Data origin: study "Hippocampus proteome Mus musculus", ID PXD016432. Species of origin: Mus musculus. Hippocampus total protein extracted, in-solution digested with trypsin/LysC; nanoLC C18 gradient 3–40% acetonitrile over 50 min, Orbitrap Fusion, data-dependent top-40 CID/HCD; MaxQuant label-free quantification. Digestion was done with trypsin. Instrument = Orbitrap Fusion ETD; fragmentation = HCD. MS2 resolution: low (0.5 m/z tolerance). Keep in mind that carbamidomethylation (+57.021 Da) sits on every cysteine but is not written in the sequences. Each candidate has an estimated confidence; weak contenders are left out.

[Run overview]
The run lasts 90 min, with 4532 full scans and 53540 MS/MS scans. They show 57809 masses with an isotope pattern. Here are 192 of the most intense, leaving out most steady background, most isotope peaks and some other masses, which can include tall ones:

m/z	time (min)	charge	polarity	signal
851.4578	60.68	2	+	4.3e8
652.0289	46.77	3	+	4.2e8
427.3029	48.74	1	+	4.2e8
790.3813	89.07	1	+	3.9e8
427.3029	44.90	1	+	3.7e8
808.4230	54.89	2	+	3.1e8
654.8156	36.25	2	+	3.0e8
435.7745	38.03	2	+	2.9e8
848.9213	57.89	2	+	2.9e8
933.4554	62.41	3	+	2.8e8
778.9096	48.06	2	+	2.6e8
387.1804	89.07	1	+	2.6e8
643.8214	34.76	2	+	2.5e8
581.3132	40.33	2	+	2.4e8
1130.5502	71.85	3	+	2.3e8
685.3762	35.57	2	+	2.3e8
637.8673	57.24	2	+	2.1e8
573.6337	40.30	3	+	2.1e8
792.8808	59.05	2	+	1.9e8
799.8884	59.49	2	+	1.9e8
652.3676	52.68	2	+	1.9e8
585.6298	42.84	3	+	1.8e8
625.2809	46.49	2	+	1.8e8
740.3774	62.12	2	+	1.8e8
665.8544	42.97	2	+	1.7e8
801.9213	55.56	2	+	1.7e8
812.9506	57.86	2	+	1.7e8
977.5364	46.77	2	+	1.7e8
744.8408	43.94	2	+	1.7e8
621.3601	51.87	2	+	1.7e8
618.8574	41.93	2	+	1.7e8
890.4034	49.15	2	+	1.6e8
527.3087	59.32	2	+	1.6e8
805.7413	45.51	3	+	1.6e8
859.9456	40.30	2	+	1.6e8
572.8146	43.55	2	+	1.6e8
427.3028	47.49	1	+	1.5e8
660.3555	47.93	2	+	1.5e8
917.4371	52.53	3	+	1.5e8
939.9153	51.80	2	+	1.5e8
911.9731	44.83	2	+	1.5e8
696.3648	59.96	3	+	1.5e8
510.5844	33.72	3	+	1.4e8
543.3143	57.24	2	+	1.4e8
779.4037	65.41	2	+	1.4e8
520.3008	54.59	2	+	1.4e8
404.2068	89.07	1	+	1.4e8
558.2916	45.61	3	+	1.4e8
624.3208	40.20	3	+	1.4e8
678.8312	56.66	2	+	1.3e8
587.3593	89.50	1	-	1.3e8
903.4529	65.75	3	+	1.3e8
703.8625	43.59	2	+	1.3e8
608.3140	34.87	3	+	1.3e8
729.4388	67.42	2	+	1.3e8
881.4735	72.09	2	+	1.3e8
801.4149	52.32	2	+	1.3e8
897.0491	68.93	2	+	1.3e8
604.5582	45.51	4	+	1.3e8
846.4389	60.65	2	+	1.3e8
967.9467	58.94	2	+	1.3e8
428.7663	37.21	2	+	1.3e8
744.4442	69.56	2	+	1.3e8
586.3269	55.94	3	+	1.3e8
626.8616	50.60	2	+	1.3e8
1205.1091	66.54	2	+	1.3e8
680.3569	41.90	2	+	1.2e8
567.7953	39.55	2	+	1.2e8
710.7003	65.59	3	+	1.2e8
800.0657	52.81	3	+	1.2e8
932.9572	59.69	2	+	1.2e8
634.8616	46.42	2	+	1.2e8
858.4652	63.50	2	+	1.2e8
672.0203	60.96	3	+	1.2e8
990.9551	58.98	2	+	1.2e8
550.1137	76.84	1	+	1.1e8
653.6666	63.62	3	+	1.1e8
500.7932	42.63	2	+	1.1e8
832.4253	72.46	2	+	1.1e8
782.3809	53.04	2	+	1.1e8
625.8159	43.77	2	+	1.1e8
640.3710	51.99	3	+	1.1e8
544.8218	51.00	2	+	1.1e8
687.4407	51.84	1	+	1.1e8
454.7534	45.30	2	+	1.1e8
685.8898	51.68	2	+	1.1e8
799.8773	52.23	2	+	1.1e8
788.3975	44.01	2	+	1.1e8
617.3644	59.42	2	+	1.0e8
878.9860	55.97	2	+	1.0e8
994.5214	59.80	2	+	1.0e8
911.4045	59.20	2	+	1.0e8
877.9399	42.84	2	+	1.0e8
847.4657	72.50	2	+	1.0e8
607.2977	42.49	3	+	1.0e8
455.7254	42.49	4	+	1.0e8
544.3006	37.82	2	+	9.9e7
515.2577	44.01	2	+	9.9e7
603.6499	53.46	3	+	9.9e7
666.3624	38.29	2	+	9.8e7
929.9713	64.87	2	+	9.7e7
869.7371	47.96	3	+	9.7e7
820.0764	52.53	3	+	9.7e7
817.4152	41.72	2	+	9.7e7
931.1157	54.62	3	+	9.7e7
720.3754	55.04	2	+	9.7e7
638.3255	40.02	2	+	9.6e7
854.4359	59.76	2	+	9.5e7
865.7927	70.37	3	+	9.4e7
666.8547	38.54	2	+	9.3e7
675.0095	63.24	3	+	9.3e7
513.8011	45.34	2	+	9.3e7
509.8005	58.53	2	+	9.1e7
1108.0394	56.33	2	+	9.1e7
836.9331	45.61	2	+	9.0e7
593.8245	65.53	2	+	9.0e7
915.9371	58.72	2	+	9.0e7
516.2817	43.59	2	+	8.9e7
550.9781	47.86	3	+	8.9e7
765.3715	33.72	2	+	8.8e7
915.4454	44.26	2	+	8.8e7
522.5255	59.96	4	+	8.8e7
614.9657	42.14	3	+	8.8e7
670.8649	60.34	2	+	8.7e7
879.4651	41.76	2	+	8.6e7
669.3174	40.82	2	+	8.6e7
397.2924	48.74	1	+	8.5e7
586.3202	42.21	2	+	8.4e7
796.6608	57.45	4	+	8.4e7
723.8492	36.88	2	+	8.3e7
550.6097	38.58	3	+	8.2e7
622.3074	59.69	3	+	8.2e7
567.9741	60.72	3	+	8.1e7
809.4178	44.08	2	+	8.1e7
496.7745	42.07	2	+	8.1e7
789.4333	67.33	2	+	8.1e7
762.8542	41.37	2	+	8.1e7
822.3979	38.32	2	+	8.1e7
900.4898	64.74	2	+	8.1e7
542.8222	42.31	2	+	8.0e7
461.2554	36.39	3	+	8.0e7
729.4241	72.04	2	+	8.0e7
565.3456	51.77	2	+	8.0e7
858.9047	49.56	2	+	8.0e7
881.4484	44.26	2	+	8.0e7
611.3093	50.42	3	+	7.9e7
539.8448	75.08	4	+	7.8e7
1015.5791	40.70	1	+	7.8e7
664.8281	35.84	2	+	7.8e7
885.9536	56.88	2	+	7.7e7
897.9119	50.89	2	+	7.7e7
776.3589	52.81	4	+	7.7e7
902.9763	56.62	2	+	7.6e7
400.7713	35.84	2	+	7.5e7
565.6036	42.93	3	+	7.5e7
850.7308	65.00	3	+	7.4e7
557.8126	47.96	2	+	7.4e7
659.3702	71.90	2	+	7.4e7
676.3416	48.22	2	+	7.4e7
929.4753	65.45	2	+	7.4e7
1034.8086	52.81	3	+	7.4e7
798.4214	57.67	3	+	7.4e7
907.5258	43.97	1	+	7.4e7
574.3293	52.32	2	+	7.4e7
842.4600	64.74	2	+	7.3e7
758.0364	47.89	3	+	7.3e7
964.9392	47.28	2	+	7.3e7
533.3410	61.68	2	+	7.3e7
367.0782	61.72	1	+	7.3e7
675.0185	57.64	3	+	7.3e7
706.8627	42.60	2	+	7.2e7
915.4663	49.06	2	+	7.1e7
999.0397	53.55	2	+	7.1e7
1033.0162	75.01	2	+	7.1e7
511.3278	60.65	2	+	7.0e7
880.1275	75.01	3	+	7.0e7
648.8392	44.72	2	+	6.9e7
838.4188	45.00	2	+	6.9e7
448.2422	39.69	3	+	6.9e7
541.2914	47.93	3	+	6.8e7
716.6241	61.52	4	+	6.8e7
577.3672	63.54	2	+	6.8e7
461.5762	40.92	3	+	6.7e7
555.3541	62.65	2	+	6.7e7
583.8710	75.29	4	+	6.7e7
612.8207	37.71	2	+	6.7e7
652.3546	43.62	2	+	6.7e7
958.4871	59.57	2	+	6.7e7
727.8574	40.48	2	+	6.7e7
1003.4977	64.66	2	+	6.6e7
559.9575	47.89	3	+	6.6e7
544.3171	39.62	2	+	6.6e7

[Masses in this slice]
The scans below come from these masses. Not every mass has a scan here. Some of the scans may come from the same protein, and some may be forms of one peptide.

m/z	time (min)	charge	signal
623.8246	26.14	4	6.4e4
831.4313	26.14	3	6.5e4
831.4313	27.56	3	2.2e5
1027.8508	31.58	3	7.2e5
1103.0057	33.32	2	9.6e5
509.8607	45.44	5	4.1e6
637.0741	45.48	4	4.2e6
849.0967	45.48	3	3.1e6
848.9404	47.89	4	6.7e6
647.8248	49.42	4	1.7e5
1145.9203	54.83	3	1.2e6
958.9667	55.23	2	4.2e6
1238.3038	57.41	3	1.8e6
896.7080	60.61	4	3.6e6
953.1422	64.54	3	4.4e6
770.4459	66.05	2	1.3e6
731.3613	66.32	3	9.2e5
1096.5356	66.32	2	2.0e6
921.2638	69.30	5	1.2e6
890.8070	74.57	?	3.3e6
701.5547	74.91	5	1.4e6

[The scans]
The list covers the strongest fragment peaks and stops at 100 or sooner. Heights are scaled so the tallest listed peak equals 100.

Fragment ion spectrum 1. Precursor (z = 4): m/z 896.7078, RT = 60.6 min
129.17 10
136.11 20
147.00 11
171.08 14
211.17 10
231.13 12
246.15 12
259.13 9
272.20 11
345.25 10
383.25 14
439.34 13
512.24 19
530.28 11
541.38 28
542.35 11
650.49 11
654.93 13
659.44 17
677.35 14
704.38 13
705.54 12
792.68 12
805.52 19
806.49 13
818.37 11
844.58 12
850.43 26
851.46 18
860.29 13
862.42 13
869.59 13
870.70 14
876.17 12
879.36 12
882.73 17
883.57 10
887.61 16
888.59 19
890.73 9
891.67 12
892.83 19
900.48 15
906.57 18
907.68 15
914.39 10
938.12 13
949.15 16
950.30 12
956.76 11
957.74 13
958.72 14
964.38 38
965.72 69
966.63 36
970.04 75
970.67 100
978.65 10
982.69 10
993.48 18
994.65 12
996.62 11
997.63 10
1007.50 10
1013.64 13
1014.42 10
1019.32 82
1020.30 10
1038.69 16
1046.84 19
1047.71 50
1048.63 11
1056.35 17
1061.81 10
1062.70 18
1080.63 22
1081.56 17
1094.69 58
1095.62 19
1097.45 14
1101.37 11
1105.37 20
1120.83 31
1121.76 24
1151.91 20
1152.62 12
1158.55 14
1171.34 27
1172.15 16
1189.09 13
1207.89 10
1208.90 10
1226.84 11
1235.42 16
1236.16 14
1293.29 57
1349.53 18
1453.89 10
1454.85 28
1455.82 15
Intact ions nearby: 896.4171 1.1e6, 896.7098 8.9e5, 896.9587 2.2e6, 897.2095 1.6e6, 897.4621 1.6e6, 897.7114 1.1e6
Call: LGTEEFPLIDQTFYPNHKEMLSSTTYPVVVK - firm, 99%
Source protein: Synapsin-1 (Syn1, O88935)
Fragment matches:
  129.17 y(1)-H2O+
  136.11 imm. Y
  147.00 y(1)+
  171.08 b(2)+
  246.15 y(2)+
  272.20 b(3)+
  345.25 y(3)+
  383.25 b(4)-H2O+
  512.24 b(5)-H2O+
  530.28 b(5)+
  541.38 y(5)+
  542.35 y(5)+ 13C
  677.35 b(6)+
  704.38 y(6)+
  805.52 y(7)+
  806.49 y(7)+ 13C
  860.29 y(15)++
  887.61 b(8)+
  888.59 y(8)-H2O+
  906.57 y(8)+
  965.72 y(17)++
  970.04 y(25)+++
  1019.32 y(26)+++
  1080.63 y(10)+
  1081.56 y(10)+ 13C
  1120.83 y(19)++
  1171.34 y(20)++
  1235.42 y(21)++
  1349.53 y(23)++
  1453.89 y(13)+

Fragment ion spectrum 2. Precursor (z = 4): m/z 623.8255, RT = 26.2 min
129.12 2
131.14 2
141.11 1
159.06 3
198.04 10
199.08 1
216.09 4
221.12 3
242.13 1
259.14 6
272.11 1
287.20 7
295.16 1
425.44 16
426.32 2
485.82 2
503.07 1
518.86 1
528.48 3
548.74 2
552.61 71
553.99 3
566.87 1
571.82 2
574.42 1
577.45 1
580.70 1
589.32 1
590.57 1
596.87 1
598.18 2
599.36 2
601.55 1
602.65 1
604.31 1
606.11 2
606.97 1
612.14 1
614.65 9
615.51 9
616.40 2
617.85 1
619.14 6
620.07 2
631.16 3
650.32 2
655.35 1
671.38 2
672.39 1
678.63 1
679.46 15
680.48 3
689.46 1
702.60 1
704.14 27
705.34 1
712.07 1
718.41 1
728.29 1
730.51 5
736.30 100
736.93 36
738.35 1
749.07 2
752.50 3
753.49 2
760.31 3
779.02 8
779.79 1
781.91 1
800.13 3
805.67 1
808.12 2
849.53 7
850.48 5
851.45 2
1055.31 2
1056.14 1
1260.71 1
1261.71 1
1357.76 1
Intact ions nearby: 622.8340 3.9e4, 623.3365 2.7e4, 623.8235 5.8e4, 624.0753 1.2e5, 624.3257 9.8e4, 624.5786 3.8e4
Call: ASGAPPGGQQRQGPPQ[+0.9840]KPPGPAGPTR - fair, 70%; or ASGAPPGGQQRQ[+0.9840]GPPQKPPGPAGPTR - speculative, 10%
Source protein: Synapsin-1 (Syn1, O88935)
Fragment matches under the best match:
  159.06 b(2)+
  198.04 b(3)-H2O+
  216.09 b(3)+
  287.20 b(4)+
  425.44 y(9)++
  553.99 y(11)++
  679.46 y(14)++
  704.14 y(21)+++
  736.30 y(22)+++
  752.50 y(8)+
  779.02 y(24)+++
  808.12 y(25)+++
  849.53 y(9)+
  850.48 y(9)+ 13C
  1055.31 y(21)++

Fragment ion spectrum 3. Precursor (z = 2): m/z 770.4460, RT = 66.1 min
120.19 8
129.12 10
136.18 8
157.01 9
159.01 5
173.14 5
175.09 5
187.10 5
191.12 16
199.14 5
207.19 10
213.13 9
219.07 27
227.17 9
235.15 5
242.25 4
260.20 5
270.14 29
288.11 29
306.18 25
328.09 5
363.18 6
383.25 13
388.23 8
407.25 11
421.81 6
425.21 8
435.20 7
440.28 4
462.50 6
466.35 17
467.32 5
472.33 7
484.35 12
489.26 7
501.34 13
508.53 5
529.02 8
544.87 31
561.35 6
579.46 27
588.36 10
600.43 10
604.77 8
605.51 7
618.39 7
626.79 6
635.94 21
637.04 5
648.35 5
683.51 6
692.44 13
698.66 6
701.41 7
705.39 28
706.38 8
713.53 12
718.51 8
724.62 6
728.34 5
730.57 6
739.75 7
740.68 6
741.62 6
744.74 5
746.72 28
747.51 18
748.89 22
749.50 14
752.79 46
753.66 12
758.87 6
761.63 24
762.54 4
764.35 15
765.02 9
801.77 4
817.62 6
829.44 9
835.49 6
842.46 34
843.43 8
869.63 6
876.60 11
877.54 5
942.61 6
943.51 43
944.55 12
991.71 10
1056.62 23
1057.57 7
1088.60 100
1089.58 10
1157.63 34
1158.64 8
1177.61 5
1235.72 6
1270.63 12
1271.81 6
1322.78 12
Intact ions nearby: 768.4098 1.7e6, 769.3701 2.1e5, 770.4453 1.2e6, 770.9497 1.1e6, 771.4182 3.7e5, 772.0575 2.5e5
Call: [+43.0058]-LILTLTHGSVVSTR - good, 85%
Source protein: Fatty acid-binding protein, heart (Fabp3, P11404)
Fragment matches:
  129.12 a(1)+
  157.01 b(1)+
  175.09 y(1)+
  242.25 a(2)+
  270.14 b(2)+
  363.18 y(3)+
  383.25 b(3)+
  421.81 y(8)++
  466.35 b(4)-H2O+
  472.33 y(9)++
  484.35 b(4)+
  561.35 y(5)+
  579.46 b(5)-H2O+ or y(11)++
  635.94 y(12)++
  648.35 y(6)+
  692.44 y(13)++
  705.39 y(7)+
  706.38 y(7)+ 13C
  761.63 precursor-H2O++
  817.62 b(7)-H2O+
  835.49 b(7)+
  842.46 y(8)+
  843.43 y(8)+ 13C
  943.51 y(9)+
  944.55 y(9)+ 13C
  1056.62 y(10)+
  1057.57 y(10)+ 13C
  1157.63 y(11)+
  1158.64 y(11)+ 13C
  1177.61 b(11)+
  1270.63 y(12)+
  1271.81 y(12)+ 13C

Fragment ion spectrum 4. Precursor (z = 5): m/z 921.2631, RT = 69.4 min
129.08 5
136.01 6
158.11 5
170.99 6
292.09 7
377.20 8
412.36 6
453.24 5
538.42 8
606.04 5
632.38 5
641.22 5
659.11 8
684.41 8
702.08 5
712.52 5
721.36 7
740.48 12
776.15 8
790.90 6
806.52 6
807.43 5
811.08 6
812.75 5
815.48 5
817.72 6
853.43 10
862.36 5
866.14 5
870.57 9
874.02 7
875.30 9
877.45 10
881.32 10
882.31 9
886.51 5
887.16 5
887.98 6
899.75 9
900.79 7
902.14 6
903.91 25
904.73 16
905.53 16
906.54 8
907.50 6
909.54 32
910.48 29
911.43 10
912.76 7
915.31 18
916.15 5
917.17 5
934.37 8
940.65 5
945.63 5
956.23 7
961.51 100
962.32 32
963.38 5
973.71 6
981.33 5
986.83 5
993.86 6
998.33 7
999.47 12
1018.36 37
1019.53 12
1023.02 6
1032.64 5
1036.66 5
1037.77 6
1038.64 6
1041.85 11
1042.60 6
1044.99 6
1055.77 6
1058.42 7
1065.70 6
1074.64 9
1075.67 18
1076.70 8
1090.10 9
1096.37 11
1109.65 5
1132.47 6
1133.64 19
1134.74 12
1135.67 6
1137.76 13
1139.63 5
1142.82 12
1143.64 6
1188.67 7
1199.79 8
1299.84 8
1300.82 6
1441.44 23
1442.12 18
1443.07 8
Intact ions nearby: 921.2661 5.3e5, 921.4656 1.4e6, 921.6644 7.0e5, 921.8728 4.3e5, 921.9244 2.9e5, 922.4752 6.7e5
Call: NGDYRSLVIGLQYAGIPSVNSLHSVYN[+0.9840]FCDKPWVFAQMVR - tentative, 40%; or NGDYRSLVIGLQYAGIPSVNSLHSVYNFCDKPWVFAQMVR via the M+1 peak - speculative, 35%; or NGDYRSLVIGLQYAGIPSVNSLHSVYNFCDKPWVFAQ[+0.9840]MVR - speculative, 10%
Source protein: Synapsin-1 (Syn1, O88935)
Fragment matches under the best match:
  136.01 imm. Y
  158.11 y(1)-NH3+
  740.48 b(13)++
  776.15 b(14)++
  806.52 b(7)+
  877.45 a(8)+
  881.32 b(25)+++
  909.54 b(17)++
  961.51 y(24)+++
  999.47 y(25)+++
  1018.36 y(26)+++ or b(9)+
  1036.66 y(8)+
  1074.64 y(17)++
  1075.67 b(10)+
  1076.70 b(10)+ 13C
  1096.37 y(28)+++
  1133.64 y(9)+
  1134.74 y(9)+ 13C
  1188.67 b(11)+
  1199.79 y(19)++
  1299.84 b(12)-NH3+ or y(21)++
  1442.12 y(24)++

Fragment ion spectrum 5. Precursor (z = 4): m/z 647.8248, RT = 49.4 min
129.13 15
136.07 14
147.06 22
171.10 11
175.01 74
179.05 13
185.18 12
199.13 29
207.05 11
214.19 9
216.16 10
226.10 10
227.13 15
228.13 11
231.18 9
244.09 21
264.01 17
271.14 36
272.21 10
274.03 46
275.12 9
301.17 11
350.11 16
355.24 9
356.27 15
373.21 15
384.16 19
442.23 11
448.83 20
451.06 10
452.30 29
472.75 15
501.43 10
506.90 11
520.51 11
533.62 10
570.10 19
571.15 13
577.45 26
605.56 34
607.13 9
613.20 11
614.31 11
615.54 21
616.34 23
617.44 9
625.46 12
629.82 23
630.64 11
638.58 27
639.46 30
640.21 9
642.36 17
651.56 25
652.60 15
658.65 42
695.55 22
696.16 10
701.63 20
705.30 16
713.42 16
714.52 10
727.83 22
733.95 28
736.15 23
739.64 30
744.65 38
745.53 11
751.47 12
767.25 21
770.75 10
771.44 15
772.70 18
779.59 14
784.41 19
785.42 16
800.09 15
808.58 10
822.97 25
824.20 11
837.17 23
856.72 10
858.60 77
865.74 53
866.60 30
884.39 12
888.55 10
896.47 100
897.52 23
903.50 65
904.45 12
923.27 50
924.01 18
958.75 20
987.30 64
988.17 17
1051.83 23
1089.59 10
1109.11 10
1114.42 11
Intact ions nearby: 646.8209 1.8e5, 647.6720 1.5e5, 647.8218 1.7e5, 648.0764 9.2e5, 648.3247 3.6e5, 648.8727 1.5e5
Call: [+43.0058]-MVVNEGADGGQSVYHIHLHVLGGR - fair, 75%
Source protein: Adenosine 5'-monophosphoramidase HINT1 (Hint1, P70349), if the peptide is right
Fragment matches:
  136.07 imm. Y
  147.06 a(1)+
  175.01 y(1)+ or b(1)+
  214.19 y(2)-H2O+
  271.14 y(3)-H2O+
  274.03 b(2)+
  355.24 b(3)-H2O+
  373.21 b(3)+
  501.43 y(5)+ or y(9)++
  616.34 b(5)+
  617.44 b(5)+ 13C
  638.58 y(6)+
  658.65 y(19)+++
  744.65 y(13)++
  751.47 y(7)+
  808.58 y(14)++
  837.17 y(15)++
  865.74 y(16)++
  888.55 y(8)+
  923.27 y(17)++
  958.75 y(18)++
  987.30 y(19)++
  1051.83 y(20)++

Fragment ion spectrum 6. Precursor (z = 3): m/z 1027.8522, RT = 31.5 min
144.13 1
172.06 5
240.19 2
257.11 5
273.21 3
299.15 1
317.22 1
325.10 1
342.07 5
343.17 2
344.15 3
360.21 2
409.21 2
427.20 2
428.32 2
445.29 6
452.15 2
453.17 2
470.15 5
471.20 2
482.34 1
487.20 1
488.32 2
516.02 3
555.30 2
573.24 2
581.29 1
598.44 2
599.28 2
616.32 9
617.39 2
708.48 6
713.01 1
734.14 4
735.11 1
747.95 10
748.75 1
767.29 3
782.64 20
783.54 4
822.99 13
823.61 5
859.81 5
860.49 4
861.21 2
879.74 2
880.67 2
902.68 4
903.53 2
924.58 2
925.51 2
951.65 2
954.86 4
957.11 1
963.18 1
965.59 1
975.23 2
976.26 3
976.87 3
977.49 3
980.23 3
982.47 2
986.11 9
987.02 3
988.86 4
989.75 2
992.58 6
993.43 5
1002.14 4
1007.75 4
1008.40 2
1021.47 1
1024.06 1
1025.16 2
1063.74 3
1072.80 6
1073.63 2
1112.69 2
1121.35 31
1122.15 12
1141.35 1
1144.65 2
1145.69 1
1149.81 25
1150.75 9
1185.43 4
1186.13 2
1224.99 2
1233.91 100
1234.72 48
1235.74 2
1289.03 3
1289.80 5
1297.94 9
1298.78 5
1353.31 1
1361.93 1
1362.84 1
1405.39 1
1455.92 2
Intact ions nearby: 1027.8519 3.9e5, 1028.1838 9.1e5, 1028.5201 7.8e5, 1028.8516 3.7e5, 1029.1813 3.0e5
Call: [+43.0058]-QTSQQPAGPPAQQRPPPQGGPPQPGPGPQR - fair, 80%
Source protein: Synapsin-1 (Syn1, O88935), if the peptide is right
Fragment matches:
  172.06 b(1)+
  273.21 b(2)+
  360.21 b(3)+
  488.32 b(4)+
  516.02 y(10)++
  599.28 b(5)-NH3+
  616.32 b(5)+
  617.39 b(5)+ 13C
  708.48 y(7)+
  734.14 y(15)++
  747.95 y(22)+++
  782.64 y(16)++
  822.99 y(25)+++
  860.49 y(17)++
  924.58 y(18)++
  1072.80 y(21)++
  1121.35 y(22)++
  1149.81 y(23)++
  1185.43 y(24)++
  1233.91 y(25)++
  1297.94 y(26)++

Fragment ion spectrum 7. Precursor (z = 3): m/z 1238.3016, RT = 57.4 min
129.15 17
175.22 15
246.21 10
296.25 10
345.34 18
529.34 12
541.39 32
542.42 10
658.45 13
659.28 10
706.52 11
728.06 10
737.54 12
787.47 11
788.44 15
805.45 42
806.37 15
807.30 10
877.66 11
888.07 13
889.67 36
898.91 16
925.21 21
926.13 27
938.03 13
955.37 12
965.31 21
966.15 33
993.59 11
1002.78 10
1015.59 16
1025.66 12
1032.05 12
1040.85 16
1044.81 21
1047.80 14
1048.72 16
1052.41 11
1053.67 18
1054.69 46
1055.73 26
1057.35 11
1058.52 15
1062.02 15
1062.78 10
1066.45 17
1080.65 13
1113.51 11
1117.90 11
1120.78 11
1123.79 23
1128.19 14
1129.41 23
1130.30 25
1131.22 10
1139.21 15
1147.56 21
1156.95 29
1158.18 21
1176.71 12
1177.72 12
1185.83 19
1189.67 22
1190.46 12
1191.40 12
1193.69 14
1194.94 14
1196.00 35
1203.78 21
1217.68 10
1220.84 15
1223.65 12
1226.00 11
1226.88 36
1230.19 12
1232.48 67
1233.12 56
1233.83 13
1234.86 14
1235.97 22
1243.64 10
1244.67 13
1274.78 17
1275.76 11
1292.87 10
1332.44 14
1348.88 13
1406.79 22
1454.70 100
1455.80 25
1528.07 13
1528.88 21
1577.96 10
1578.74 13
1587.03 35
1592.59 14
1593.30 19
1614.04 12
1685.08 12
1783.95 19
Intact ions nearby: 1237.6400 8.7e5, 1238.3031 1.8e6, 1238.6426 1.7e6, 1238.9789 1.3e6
Call: KLGTEEFPLIDQ[+0.9840]TFYPNHKEMLSSTTYPVVVK - tentative, 45%; or KLGTEEFPLIDQTFYPN[+0.9840]HKEMLSSTTYPVVVK - speculative, 35%
Source protein: Synapsin-1 (Syn1, O88935), if the peptide is right
Fragment matches under the best match:
  129.15 y(1)-H2O+
  246.21 y(2)+
  345.34 y(3)+
  529.34 b(5)+
  541.39 y(5)+
  542.42 y(5)+ 13C
  658.45 b(6)+
  737.54 b(13)++
  787.47 y(7)-H2O+ or b(7)-H2O+
  788.44 b(7)-NH3+ or y(7)-NH3+
  805.45 y(7)+ or b(7)+
  938.03 y(24)+++
  993.59 y(9)+
  1015.59 b(9)+
  1066.45 b(18)++
  1080.65 y(10)+
  1120.78 y(19)++
  1123.79 b(29)+++
  1139.21 y(29)+++
  1176.71 y(11)-NH3+
  1193.69 y(11)+
  1196.00 y(31)+++
  1232.48 precursor-H2O+++
  1235.97 y(21)++
  1243.64 b(11)+
  1454.70 b(25)++ or y(25)++
  1577.96 b(27)-H2O++
  1587.03 b(27)++
  1685.08 b(29)++
  1783.95 b(15)+ or b(31)++

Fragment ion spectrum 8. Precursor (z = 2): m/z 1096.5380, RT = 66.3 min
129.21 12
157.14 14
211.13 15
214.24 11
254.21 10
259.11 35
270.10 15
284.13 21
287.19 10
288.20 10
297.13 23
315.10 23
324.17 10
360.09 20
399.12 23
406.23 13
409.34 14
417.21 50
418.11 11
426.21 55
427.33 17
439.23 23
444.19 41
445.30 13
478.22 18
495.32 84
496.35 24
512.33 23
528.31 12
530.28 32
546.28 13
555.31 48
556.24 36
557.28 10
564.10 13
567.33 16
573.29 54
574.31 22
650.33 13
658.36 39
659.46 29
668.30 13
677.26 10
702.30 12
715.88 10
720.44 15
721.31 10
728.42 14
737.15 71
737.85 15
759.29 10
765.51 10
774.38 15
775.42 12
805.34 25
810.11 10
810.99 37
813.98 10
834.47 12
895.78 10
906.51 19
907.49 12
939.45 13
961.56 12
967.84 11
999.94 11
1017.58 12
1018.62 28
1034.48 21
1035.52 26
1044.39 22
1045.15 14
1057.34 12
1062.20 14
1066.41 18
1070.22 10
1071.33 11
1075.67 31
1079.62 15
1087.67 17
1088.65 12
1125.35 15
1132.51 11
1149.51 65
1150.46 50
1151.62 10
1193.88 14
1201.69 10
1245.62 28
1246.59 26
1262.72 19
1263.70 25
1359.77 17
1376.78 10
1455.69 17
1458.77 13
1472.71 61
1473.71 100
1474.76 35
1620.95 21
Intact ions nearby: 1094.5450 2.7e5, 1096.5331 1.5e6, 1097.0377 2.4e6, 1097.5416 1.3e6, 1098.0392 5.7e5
Call: [+43.0058]-LGTEEFPLIDQTFYPNHK - good, 85%
Source protein: Synapsin-1 (Syn1, O88935)
Fragment matches:
  157.14 b(1)+
  214.24 b(2)+
  284.13 y(2)+
  287.19 a(3)+
  297.13 b(3)-H2O+
  315.10 b(3)+
  426.21 b(4)-H2O+
  427.33 b(4)-H2O+ 13C
  444.19 b(4)+
  445.30 b(4)+ 13C
  478.22 y(4)-NH3+
  495.32 y(4)+
  496.35 y(4)+ 13C
  555.31 b(5)-H2O+
  573.29 b(5)+
  574.31 b(5)+ 13C
  658.36 y(5)+
  702.30 b(6)-H2O+
  720.44 b(6)+
  737.15 y(12)++
  805.34 y(6)+
  906.51 y(7)+
  907.49 y(7)+ 13C
  939.45 y(15)++
  1018.62 y(17)++
  1034.48 y(8)+
  1087.67 precursor-H2O++
  1132.51 y(9)-NH3+
  1149.51 y(9)+
  1150.46 y(9)+ 13C
  1245.62 y(10)-NH3+
  1246.59 y(10)-NH3+ 13C
  1262.72 y(10)+
  1455.69 y(12)-NH3+
  1472.71 y(12)+

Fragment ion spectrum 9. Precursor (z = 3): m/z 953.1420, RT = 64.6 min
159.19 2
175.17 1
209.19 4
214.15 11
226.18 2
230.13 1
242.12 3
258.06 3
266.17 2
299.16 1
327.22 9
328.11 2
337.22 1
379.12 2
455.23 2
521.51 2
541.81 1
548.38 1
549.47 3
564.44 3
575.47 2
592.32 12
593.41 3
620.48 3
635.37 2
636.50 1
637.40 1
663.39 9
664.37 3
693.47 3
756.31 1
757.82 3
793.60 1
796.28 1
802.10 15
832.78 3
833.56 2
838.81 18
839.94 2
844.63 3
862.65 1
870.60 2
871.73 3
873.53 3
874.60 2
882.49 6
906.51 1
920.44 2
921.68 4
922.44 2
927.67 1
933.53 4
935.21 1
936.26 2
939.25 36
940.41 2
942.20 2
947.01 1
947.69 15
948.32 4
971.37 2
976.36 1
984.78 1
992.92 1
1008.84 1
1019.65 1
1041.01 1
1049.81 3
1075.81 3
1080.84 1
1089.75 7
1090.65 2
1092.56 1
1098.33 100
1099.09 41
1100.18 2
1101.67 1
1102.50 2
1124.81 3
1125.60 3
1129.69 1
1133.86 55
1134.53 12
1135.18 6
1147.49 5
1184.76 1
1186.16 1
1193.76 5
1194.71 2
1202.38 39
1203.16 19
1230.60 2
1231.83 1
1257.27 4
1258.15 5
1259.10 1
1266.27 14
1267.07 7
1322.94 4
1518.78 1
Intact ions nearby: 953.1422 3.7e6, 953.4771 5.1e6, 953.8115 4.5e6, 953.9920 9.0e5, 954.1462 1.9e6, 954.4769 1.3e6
Call: [+43.0058]-GIIQHAPNLENIELYWNSYNNRR - tentative, 60%
Source protein: Protein NDRG2 (Ndrg2, Q9QYG0), if the peptide is right
Fragment matches:
  159.19 imm. W
  214.15 b(2)+
  327.22 b(3)+
  564.44 a(5)+
  592.32 b(5)+
  593.41 b(5)+ 13C
  663.39 b(6)+
  664.37 b(6)+ 13C
  693.47 y(10)++
  757.82 y(11)++
  802.10 y(19)+++
  838.81 y(20)-H2O+++ or y(20)-NH3+++
  844.63 y(20)+++
  871.73 y(13)++
  936.26 y(14)++
  1049.81 y(16)++
  1098.33 y(17)++
  1133.86 y(18)++
  1202.38 y(19)++
  1257.27 y(20)-H2O++
  1266.27 y(20)++
  1322.94 y(21)++

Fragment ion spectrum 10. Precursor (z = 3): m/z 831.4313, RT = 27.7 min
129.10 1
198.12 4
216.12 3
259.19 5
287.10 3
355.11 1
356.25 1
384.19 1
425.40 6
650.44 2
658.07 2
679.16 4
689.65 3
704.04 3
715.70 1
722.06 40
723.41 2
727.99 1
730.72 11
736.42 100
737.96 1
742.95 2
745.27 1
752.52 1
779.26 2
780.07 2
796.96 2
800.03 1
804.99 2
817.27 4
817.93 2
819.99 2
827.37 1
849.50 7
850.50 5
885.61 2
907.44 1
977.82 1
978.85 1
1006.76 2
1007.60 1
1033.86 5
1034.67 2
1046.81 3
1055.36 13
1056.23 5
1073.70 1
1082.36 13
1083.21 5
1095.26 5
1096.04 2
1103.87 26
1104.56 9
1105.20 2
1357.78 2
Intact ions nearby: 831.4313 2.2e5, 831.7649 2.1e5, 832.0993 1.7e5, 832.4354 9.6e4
Call: ASGAPPGGQQRQGPPQ[+0.9840]KPPGPAGPTR - speculative, 25%; or ASGAPPGGQQRQ[+0.9840]GPPQKPPGPAGPTR - speculative, 25%; or ASGAPPGGQQ[+0.9840]RQGPPQKPPGPAGPTR - speculative, 25%
Source protein: Synapsin-1 (Syn1, O88935), if the peptide is right
Fragment matches under the best match:
  198.12 b(3)-H2O+
  216.12 b(3)+
  287.10 b(4)+
  425.40 y(9)++
  704.04 y(21)+++
  736.42 y(22)+++
  849.50 y(9)+
  850.50 y(9)+ 13C
  1006.76 y(20)++
  1055.36 y(21)++
  1103.87 y(22)++
  1357.78 y(14)+

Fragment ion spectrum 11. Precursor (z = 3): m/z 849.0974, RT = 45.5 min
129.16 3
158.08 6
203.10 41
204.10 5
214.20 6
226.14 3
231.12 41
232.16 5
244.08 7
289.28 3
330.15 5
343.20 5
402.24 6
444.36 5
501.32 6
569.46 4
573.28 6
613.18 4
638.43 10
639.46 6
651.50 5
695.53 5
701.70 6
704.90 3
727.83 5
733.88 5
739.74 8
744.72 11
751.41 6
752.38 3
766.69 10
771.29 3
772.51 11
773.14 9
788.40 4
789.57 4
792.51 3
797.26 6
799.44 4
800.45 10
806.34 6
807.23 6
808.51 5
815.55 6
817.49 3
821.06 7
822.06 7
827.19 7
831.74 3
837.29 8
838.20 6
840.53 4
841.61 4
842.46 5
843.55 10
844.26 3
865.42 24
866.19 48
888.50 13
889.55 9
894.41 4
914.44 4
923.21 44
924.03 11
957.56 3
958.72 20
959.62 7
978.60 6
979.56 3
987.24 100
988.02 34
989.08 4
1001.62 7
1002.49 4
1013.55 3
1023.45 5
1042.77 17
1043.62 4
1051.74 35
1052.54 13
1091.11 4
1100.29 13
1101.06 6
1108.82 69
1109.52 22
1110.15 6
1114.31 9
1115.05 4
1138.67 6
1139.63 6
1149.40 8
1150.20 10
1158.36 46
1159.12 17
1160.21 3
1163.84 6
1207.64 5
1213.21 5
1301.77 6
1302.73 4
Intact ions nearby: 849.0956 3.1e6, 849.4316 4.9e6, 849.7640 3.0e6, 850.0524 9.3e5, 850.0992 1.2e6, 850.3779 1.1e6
Call: MVVNEGADGGQSVYHIHLHVLGGR - firm, 99%
Source protein: Adenosine 5'-monophosphoramidase HINT1 (Hint1, P70349)
Fragment matches:
  203.10 a(2)+
  231.12 b(2)+
  289.28 y(3)+
  330.15 b(3)+
  402.24 y(4)+
  444.36 b(4)+
  638.43 y(6)+
  744.72 y(13)++
  751.41 y(7)+
  752.38 y(7)+ 13C
  773.14 b(15)++
  808.51 y(14)++
  837.29 y(15)++
  865.42 y(16)++
  888.50 y(8)+
  889.55 y(8)+ 13C
  923.21 y(17)++
  958.72 y(18)++
  987.24 y(19)++
  1001.62 y(9)+
  1002.49 y(9)+ 13C
  1042.77 y(20)-H2O++
  1051.74 y(20)++
  1108.82 y(21)++
  1138.67 y(10)+
  1158.36 y(22)++
  1207.64 y(23)++
  1301.77 y(11)+
  1302.73 y(11)+ 13C

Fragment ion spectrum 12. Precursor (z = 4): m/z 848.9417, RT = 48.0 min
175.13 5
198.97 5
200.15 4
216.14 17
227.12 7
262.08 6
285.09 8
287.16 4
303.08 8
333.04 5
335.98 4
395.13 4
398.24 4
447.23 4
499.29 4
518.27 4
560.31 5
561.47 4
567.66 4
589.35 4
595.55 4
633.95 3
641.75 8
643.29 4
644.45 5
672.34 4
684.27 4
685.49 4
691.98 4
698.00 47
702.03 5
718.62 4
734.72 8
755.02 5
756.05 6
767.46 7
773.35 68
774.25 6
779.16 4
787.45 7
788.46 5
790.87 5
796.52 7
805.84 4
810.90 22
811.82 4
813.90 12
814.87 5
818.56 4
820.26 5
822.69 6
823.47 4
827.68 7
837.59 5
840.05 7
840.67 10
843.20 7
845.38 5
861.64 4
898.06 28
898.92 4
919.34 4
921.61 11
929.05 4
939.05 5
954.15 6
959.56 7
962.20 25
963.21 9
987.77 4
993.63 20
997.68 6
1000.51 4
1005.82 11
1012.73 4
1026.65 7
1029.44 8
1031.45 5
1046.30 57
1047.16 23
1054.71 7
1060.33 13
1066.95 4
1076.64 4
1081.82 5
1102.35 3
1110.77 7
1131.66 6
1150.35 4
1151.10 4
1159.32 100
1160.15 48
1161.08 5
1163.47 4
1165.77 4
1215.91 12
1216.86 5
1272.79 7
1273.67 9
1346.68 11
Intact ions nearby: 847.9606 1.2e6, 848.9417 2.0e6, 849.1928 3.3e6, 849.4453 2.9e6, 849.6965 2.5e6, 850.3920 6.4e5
Call: SQSLTNAFNLPEPAPPRPSLSQDEVKAETIR - firm, 99%
Source protein: Synapsin-1 (Syn1, O88935)
Fragment matches:
  175.13 y(1)+
  216.14 b(2)+
  285.09 b(3)-H2O+
  303.08 b(3)+
  518.27 y(4)+
  589.35 y(5)+
  698.00 y(19)+++
  773.35 y(21)+++
  810.90 y(22)+++
  898.06 y(24)+++
  921.61 y(25)+++
  962.20 y(17)++
  1046.30 y(19)++
  1060.33 y(9)+
  1159.32 y(21)++
  1346.68 y(24)++

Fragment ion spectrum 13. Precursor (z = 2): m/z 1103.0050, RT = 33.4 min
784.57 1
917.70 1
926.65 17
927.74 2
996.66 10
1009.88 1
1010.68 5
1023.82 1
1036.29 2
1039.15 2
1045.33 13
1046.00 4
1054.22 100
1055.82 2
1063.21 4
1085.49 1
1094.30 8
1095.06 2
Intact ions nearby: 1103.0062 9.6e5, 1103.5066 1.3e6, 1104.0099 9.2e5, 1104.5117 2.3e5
Call: DAS[+79.9663]PGRGSHSQSSSPGALTLGR - speculative, 35%; or DASPGRGSHSQSSS[+79.9663]PGALTLGR - speculative, 15%
Source protein: Synapsin-1 (Syn1, O88935), if the peptide is right
Fragment matches under the best match:
  926.65 y(19)++
  996.66 y(21)-H3PO4++
  1045.33 y(21)++ or y(11)+
  1054.22 precursor-H3PO4++
  1094.30 precursor-H2O++

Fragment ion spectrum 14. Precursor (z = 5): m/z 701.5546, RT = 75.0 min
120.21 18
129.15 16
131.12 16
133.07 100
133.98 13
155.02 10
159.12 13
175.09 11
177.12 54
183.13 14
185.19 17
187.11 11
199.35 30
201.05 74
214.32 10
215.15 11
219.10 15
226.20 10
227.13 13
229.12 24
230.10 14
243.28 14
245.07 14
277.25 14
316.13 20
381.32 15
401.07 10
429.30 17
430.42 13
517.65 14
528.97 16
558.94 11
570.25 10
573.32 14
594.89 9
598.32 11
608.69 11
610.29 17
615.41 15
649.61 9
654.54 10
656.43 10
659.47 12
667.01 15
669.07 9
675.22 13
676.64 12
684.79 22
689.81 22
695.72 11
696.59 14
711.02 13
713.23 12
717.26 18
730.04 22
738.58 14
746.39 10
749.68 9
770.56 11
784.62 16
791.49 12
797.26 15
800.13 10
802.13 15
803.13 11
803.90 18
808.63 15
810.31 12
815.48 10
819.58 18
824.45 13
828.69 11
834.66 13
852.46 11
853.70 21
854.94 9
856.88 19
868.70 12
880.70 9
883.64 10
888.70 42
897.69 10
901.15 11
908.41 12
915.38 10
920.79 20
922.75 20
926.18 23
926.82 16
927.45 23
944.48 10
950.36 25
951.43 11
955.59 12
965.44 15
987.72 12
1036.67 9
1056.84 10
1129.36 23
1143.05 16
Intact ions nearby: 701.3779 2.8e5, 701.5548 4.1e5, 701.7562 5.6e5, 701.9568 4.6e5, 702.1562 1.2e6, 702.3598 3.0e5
Call: GPPGVGGFPGPRGNDGSSGPPGPPGGVGPKGPEGLQGQK - firm, 99%
Source protein: Collagen alpha-1(VII) chain (Col7a1, Q63870)
Fragment matches:
  120.21 imm. F
  155.02 b(2)+
  573.32 y(5)+
  888.70 y(29)-H2O+++
  927.45 y(20)++
  1129.36 y(25)++

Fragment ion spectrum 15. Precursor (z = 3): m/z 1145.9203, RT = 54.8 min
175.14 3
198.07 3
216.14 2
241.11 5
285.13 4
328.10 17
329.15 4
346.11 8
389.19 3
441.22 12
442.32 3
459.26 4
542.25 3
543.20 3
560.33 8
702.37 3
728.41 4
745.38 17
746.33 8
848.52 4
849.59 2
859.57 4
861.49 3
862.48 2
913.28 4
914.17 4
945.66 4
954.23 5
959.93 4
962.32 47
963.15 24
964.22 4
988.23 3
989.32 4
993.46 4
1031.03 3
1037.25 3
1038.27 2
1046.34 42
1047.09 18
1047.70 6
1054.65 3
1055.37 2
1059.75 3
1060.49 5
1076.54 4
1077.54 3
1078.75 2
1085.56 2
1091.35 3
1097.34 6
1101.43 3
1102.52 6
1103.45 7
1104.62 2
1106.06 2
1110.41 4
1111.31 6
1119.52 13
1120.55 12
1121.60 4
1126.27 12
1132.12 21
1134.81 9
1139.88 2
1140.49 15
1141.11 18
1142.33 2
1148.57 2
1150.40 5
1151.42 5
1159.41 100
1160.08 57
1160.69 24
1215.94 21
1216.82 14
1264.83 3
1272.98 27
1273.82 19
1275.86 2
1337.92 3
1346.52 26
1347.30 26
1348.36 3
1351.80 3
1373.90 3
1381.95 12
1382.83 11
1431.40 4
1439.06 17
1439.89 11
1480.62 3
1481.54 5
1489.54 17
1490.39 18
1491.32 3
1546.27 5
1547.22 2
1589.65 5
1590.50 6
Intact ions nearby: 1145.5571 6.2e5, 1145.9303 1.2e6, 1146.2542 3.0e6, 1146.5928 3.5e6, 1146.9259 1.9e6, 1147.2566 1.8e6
Compared with scan 12, the neutral mass is about 43.00 Da heavier. Shared peaks include scan 12's y(1)+, y(9)+, y(17)++, y(19)++, y(21)++ and y(24)++. Moved by the same mass: that scan's b(3)+ to 346.11.
Call: [+43.0058]-SQSLTNAFNLPEPAPPRPSLSQDEVKAETIR - fair, 65%
Source protein: Synapsin-1 (Syn1, O88935), if the peptide is right
Fragment matches:
  175.14 y(1)+
  241.11 b(2)-H2O+
  328.10 b(3)-H2O+
  346.11 b(3)+
  389.19 y(3)+
  441.22 b(4)-H2O+
  442.32 b(4)-H2O+ 13C
  459.26 b(4)+
  542.25 b(5)-H2O+
  560.33 b(5)+
  728.41 b(7)-NH3+
  745.38 b(7)+
  746.33 b(7)+ 13C
  945.66 y(8)+
  962.32 y(17)++
  1046.34 y(19)++
  1060.49 y(9)+
  1119.52 b(10)+
  1159.41 y(21)++
  1215.94 y(22)++
  1272.98 y(23)++
  1275.86 y(11)+
  1346.52 y(24)++
  1381.95 y(25)++
  1439.06 y(26)++
  1489.54 y(27)++

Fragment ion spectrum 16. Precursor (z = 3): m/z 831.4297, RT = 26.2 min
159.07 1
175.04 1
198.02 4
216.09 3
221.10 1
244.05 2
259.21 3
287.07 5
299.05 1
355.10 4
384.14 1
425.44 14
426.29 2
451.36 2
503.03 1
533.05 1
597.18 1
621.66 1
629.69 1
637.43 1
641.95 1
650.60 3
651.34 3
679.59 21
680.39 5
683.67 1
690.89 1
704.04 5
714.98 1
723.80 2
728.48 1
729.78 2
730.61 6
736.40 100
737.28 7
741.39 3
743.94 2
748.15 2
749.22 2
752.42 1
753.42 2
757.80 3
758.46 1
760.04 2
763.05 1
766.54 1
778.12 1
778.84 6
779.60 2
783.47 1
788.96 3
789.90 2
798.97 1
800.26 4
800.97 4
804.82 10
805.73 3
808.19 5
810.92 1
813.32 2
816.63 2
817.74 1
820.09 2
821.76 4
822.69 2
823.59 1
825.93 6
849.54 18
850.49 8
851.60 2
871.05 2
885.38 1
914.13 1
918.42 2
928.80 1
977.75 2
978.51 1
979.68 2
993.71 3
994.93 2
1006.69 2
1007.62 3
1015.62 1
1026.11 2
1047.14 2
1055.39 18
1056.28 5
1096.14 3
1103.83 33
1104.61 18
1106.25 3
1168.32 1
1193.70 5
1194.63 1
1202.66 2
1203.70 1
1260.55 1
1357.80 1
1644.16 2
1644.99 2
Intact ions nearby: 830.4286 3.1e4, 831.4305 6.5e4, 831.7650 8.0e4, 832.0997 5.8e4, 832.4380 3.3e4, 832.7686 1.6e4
Call: ASGAPPGGQQRQ[+0.9840]GPPQKPPGPAGPTR - fair, 70%; or ASGAPPGGQQRQGPPQ[+0.9840]KPPGPAGPTR - speculative, 15%; or ASGAPPGGQQ[+0.9840]RQGPPQKPPGPAGPTR - speculative, 5%
Source protein: Synapsin-1 (Syn1, O88935)
Fragment matches under the best match:
  198.02 b(3)-H2O+
  216.09 b(3)+
  287.07 b(4)+
  425.44 y(9)++
  650.60 y(13)++
  704.04 y(21)+++
  736.40 y(22)+++
  821.76 y(16)++
  849.54 y(9)+
  850.49 y(9)+ 13C
  1007.62 b(11)+
  1055.39 y(21)++
  1103.83 y(22)++
  1193.70 b(13)+
  1194.63 b(13)+ 13C

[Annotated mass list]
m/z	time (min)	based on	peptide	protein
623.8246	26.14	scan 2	ASGAPPGGQQRQGPPQ[+0.9840]KPPGPAGPTR (site uncertain)	Syn1
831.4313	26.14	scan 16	ASGAPPGGQQRQ[+0.9840]GPPQKPPGPAGPTR (site uncertain)	Syn1
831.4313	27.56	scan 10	ASGAPPGGQQRQGPPQ[+0.9840]KPPGPAGPTR (only a guess)	Syn1, if the peptide is right
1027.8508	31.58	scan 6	[+43.0058]-QTSQQPAGPPAQQRPPPQGGPPQPGPGPQR (uncertain)	Syn1, if the peptide is right
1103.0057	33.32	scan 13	DAS[+79.9663]PGRGSHSQSSSPGALTLGR (only a guess)	Syn1, if the peptide is right
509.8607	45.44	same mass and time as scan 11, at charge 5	MVVNEGADGGQSVYHIHLHVLGGR	Hint1
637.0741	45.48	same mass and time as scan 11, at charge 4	MVVNEGADGGQSVYHIHLHVLGGR	Hint1
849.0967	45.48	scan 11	MVVNEGADGGQSVYHIHLHVLGGR	Hint1
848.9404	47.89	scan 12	SQSLTNAFNLPEPAPPRPSLSQDEVKAETIR	Syn1
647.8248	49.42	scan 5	[+43.0058]-MVVNEGADGGQSVYHIHLHVLGGR (uncertain)	Hint1, if the peptide is right
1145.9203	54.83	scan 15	[+43.0058]-SQSLTNAFNLPEPAPPRPSLSQDEVKAETIR (uncertain)	Syn1, if the peptide is right
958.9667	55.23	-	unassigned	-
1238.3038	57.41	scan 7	KLGTEEFPLIDQ[+0.9840]TFYPNHKEMLSSTTYPVVVK (only a guess)	Syn1, if the peptide is right
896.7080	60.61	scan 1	LGTEEFPLIDQTFYPNHKEMLSSTTYPVVVK	Syn1
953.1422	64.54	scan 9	[+43.0058]-GIIQHAPNLENIELYWNSYNNRR (uncertain)	Ndrg2, if the peptide is right
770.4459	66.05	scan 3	[+43.0058]-LILTLTHGSVVSTR	Fabp3
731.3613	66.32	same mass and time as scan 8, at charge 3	[+43.0058]-LGTEEFPLIDQTFYPNHK	Syn1
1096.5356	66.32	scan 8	[+43.0058]-LGTEEFPLIDQTFYPNHK	Syn1
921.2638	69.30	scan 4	NGDYRSLVIGLQYAGIPSVNSLHSVYN[+0.9840]FCDKPWVFAQMVR (modification uncertain)	Syn1
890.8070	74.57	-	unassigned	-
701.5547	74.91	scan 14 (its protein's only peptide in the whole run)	GPPGVGGFPGPRGNDGSSGPPGPPGGVGPKGPEGLQGQK	Col7a1 (rests on one peptide)

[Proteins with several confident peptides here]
- Scans 1, 2, 4, 8, 12 and 16: 5 peptides of Synapsin-1 (Syn1, O88935). These scans cover residues 195-234, 239-269, 577-602 and 664-694 of its 706 residues. Scans 6, 7, 10, 13 and 15 may belong here too.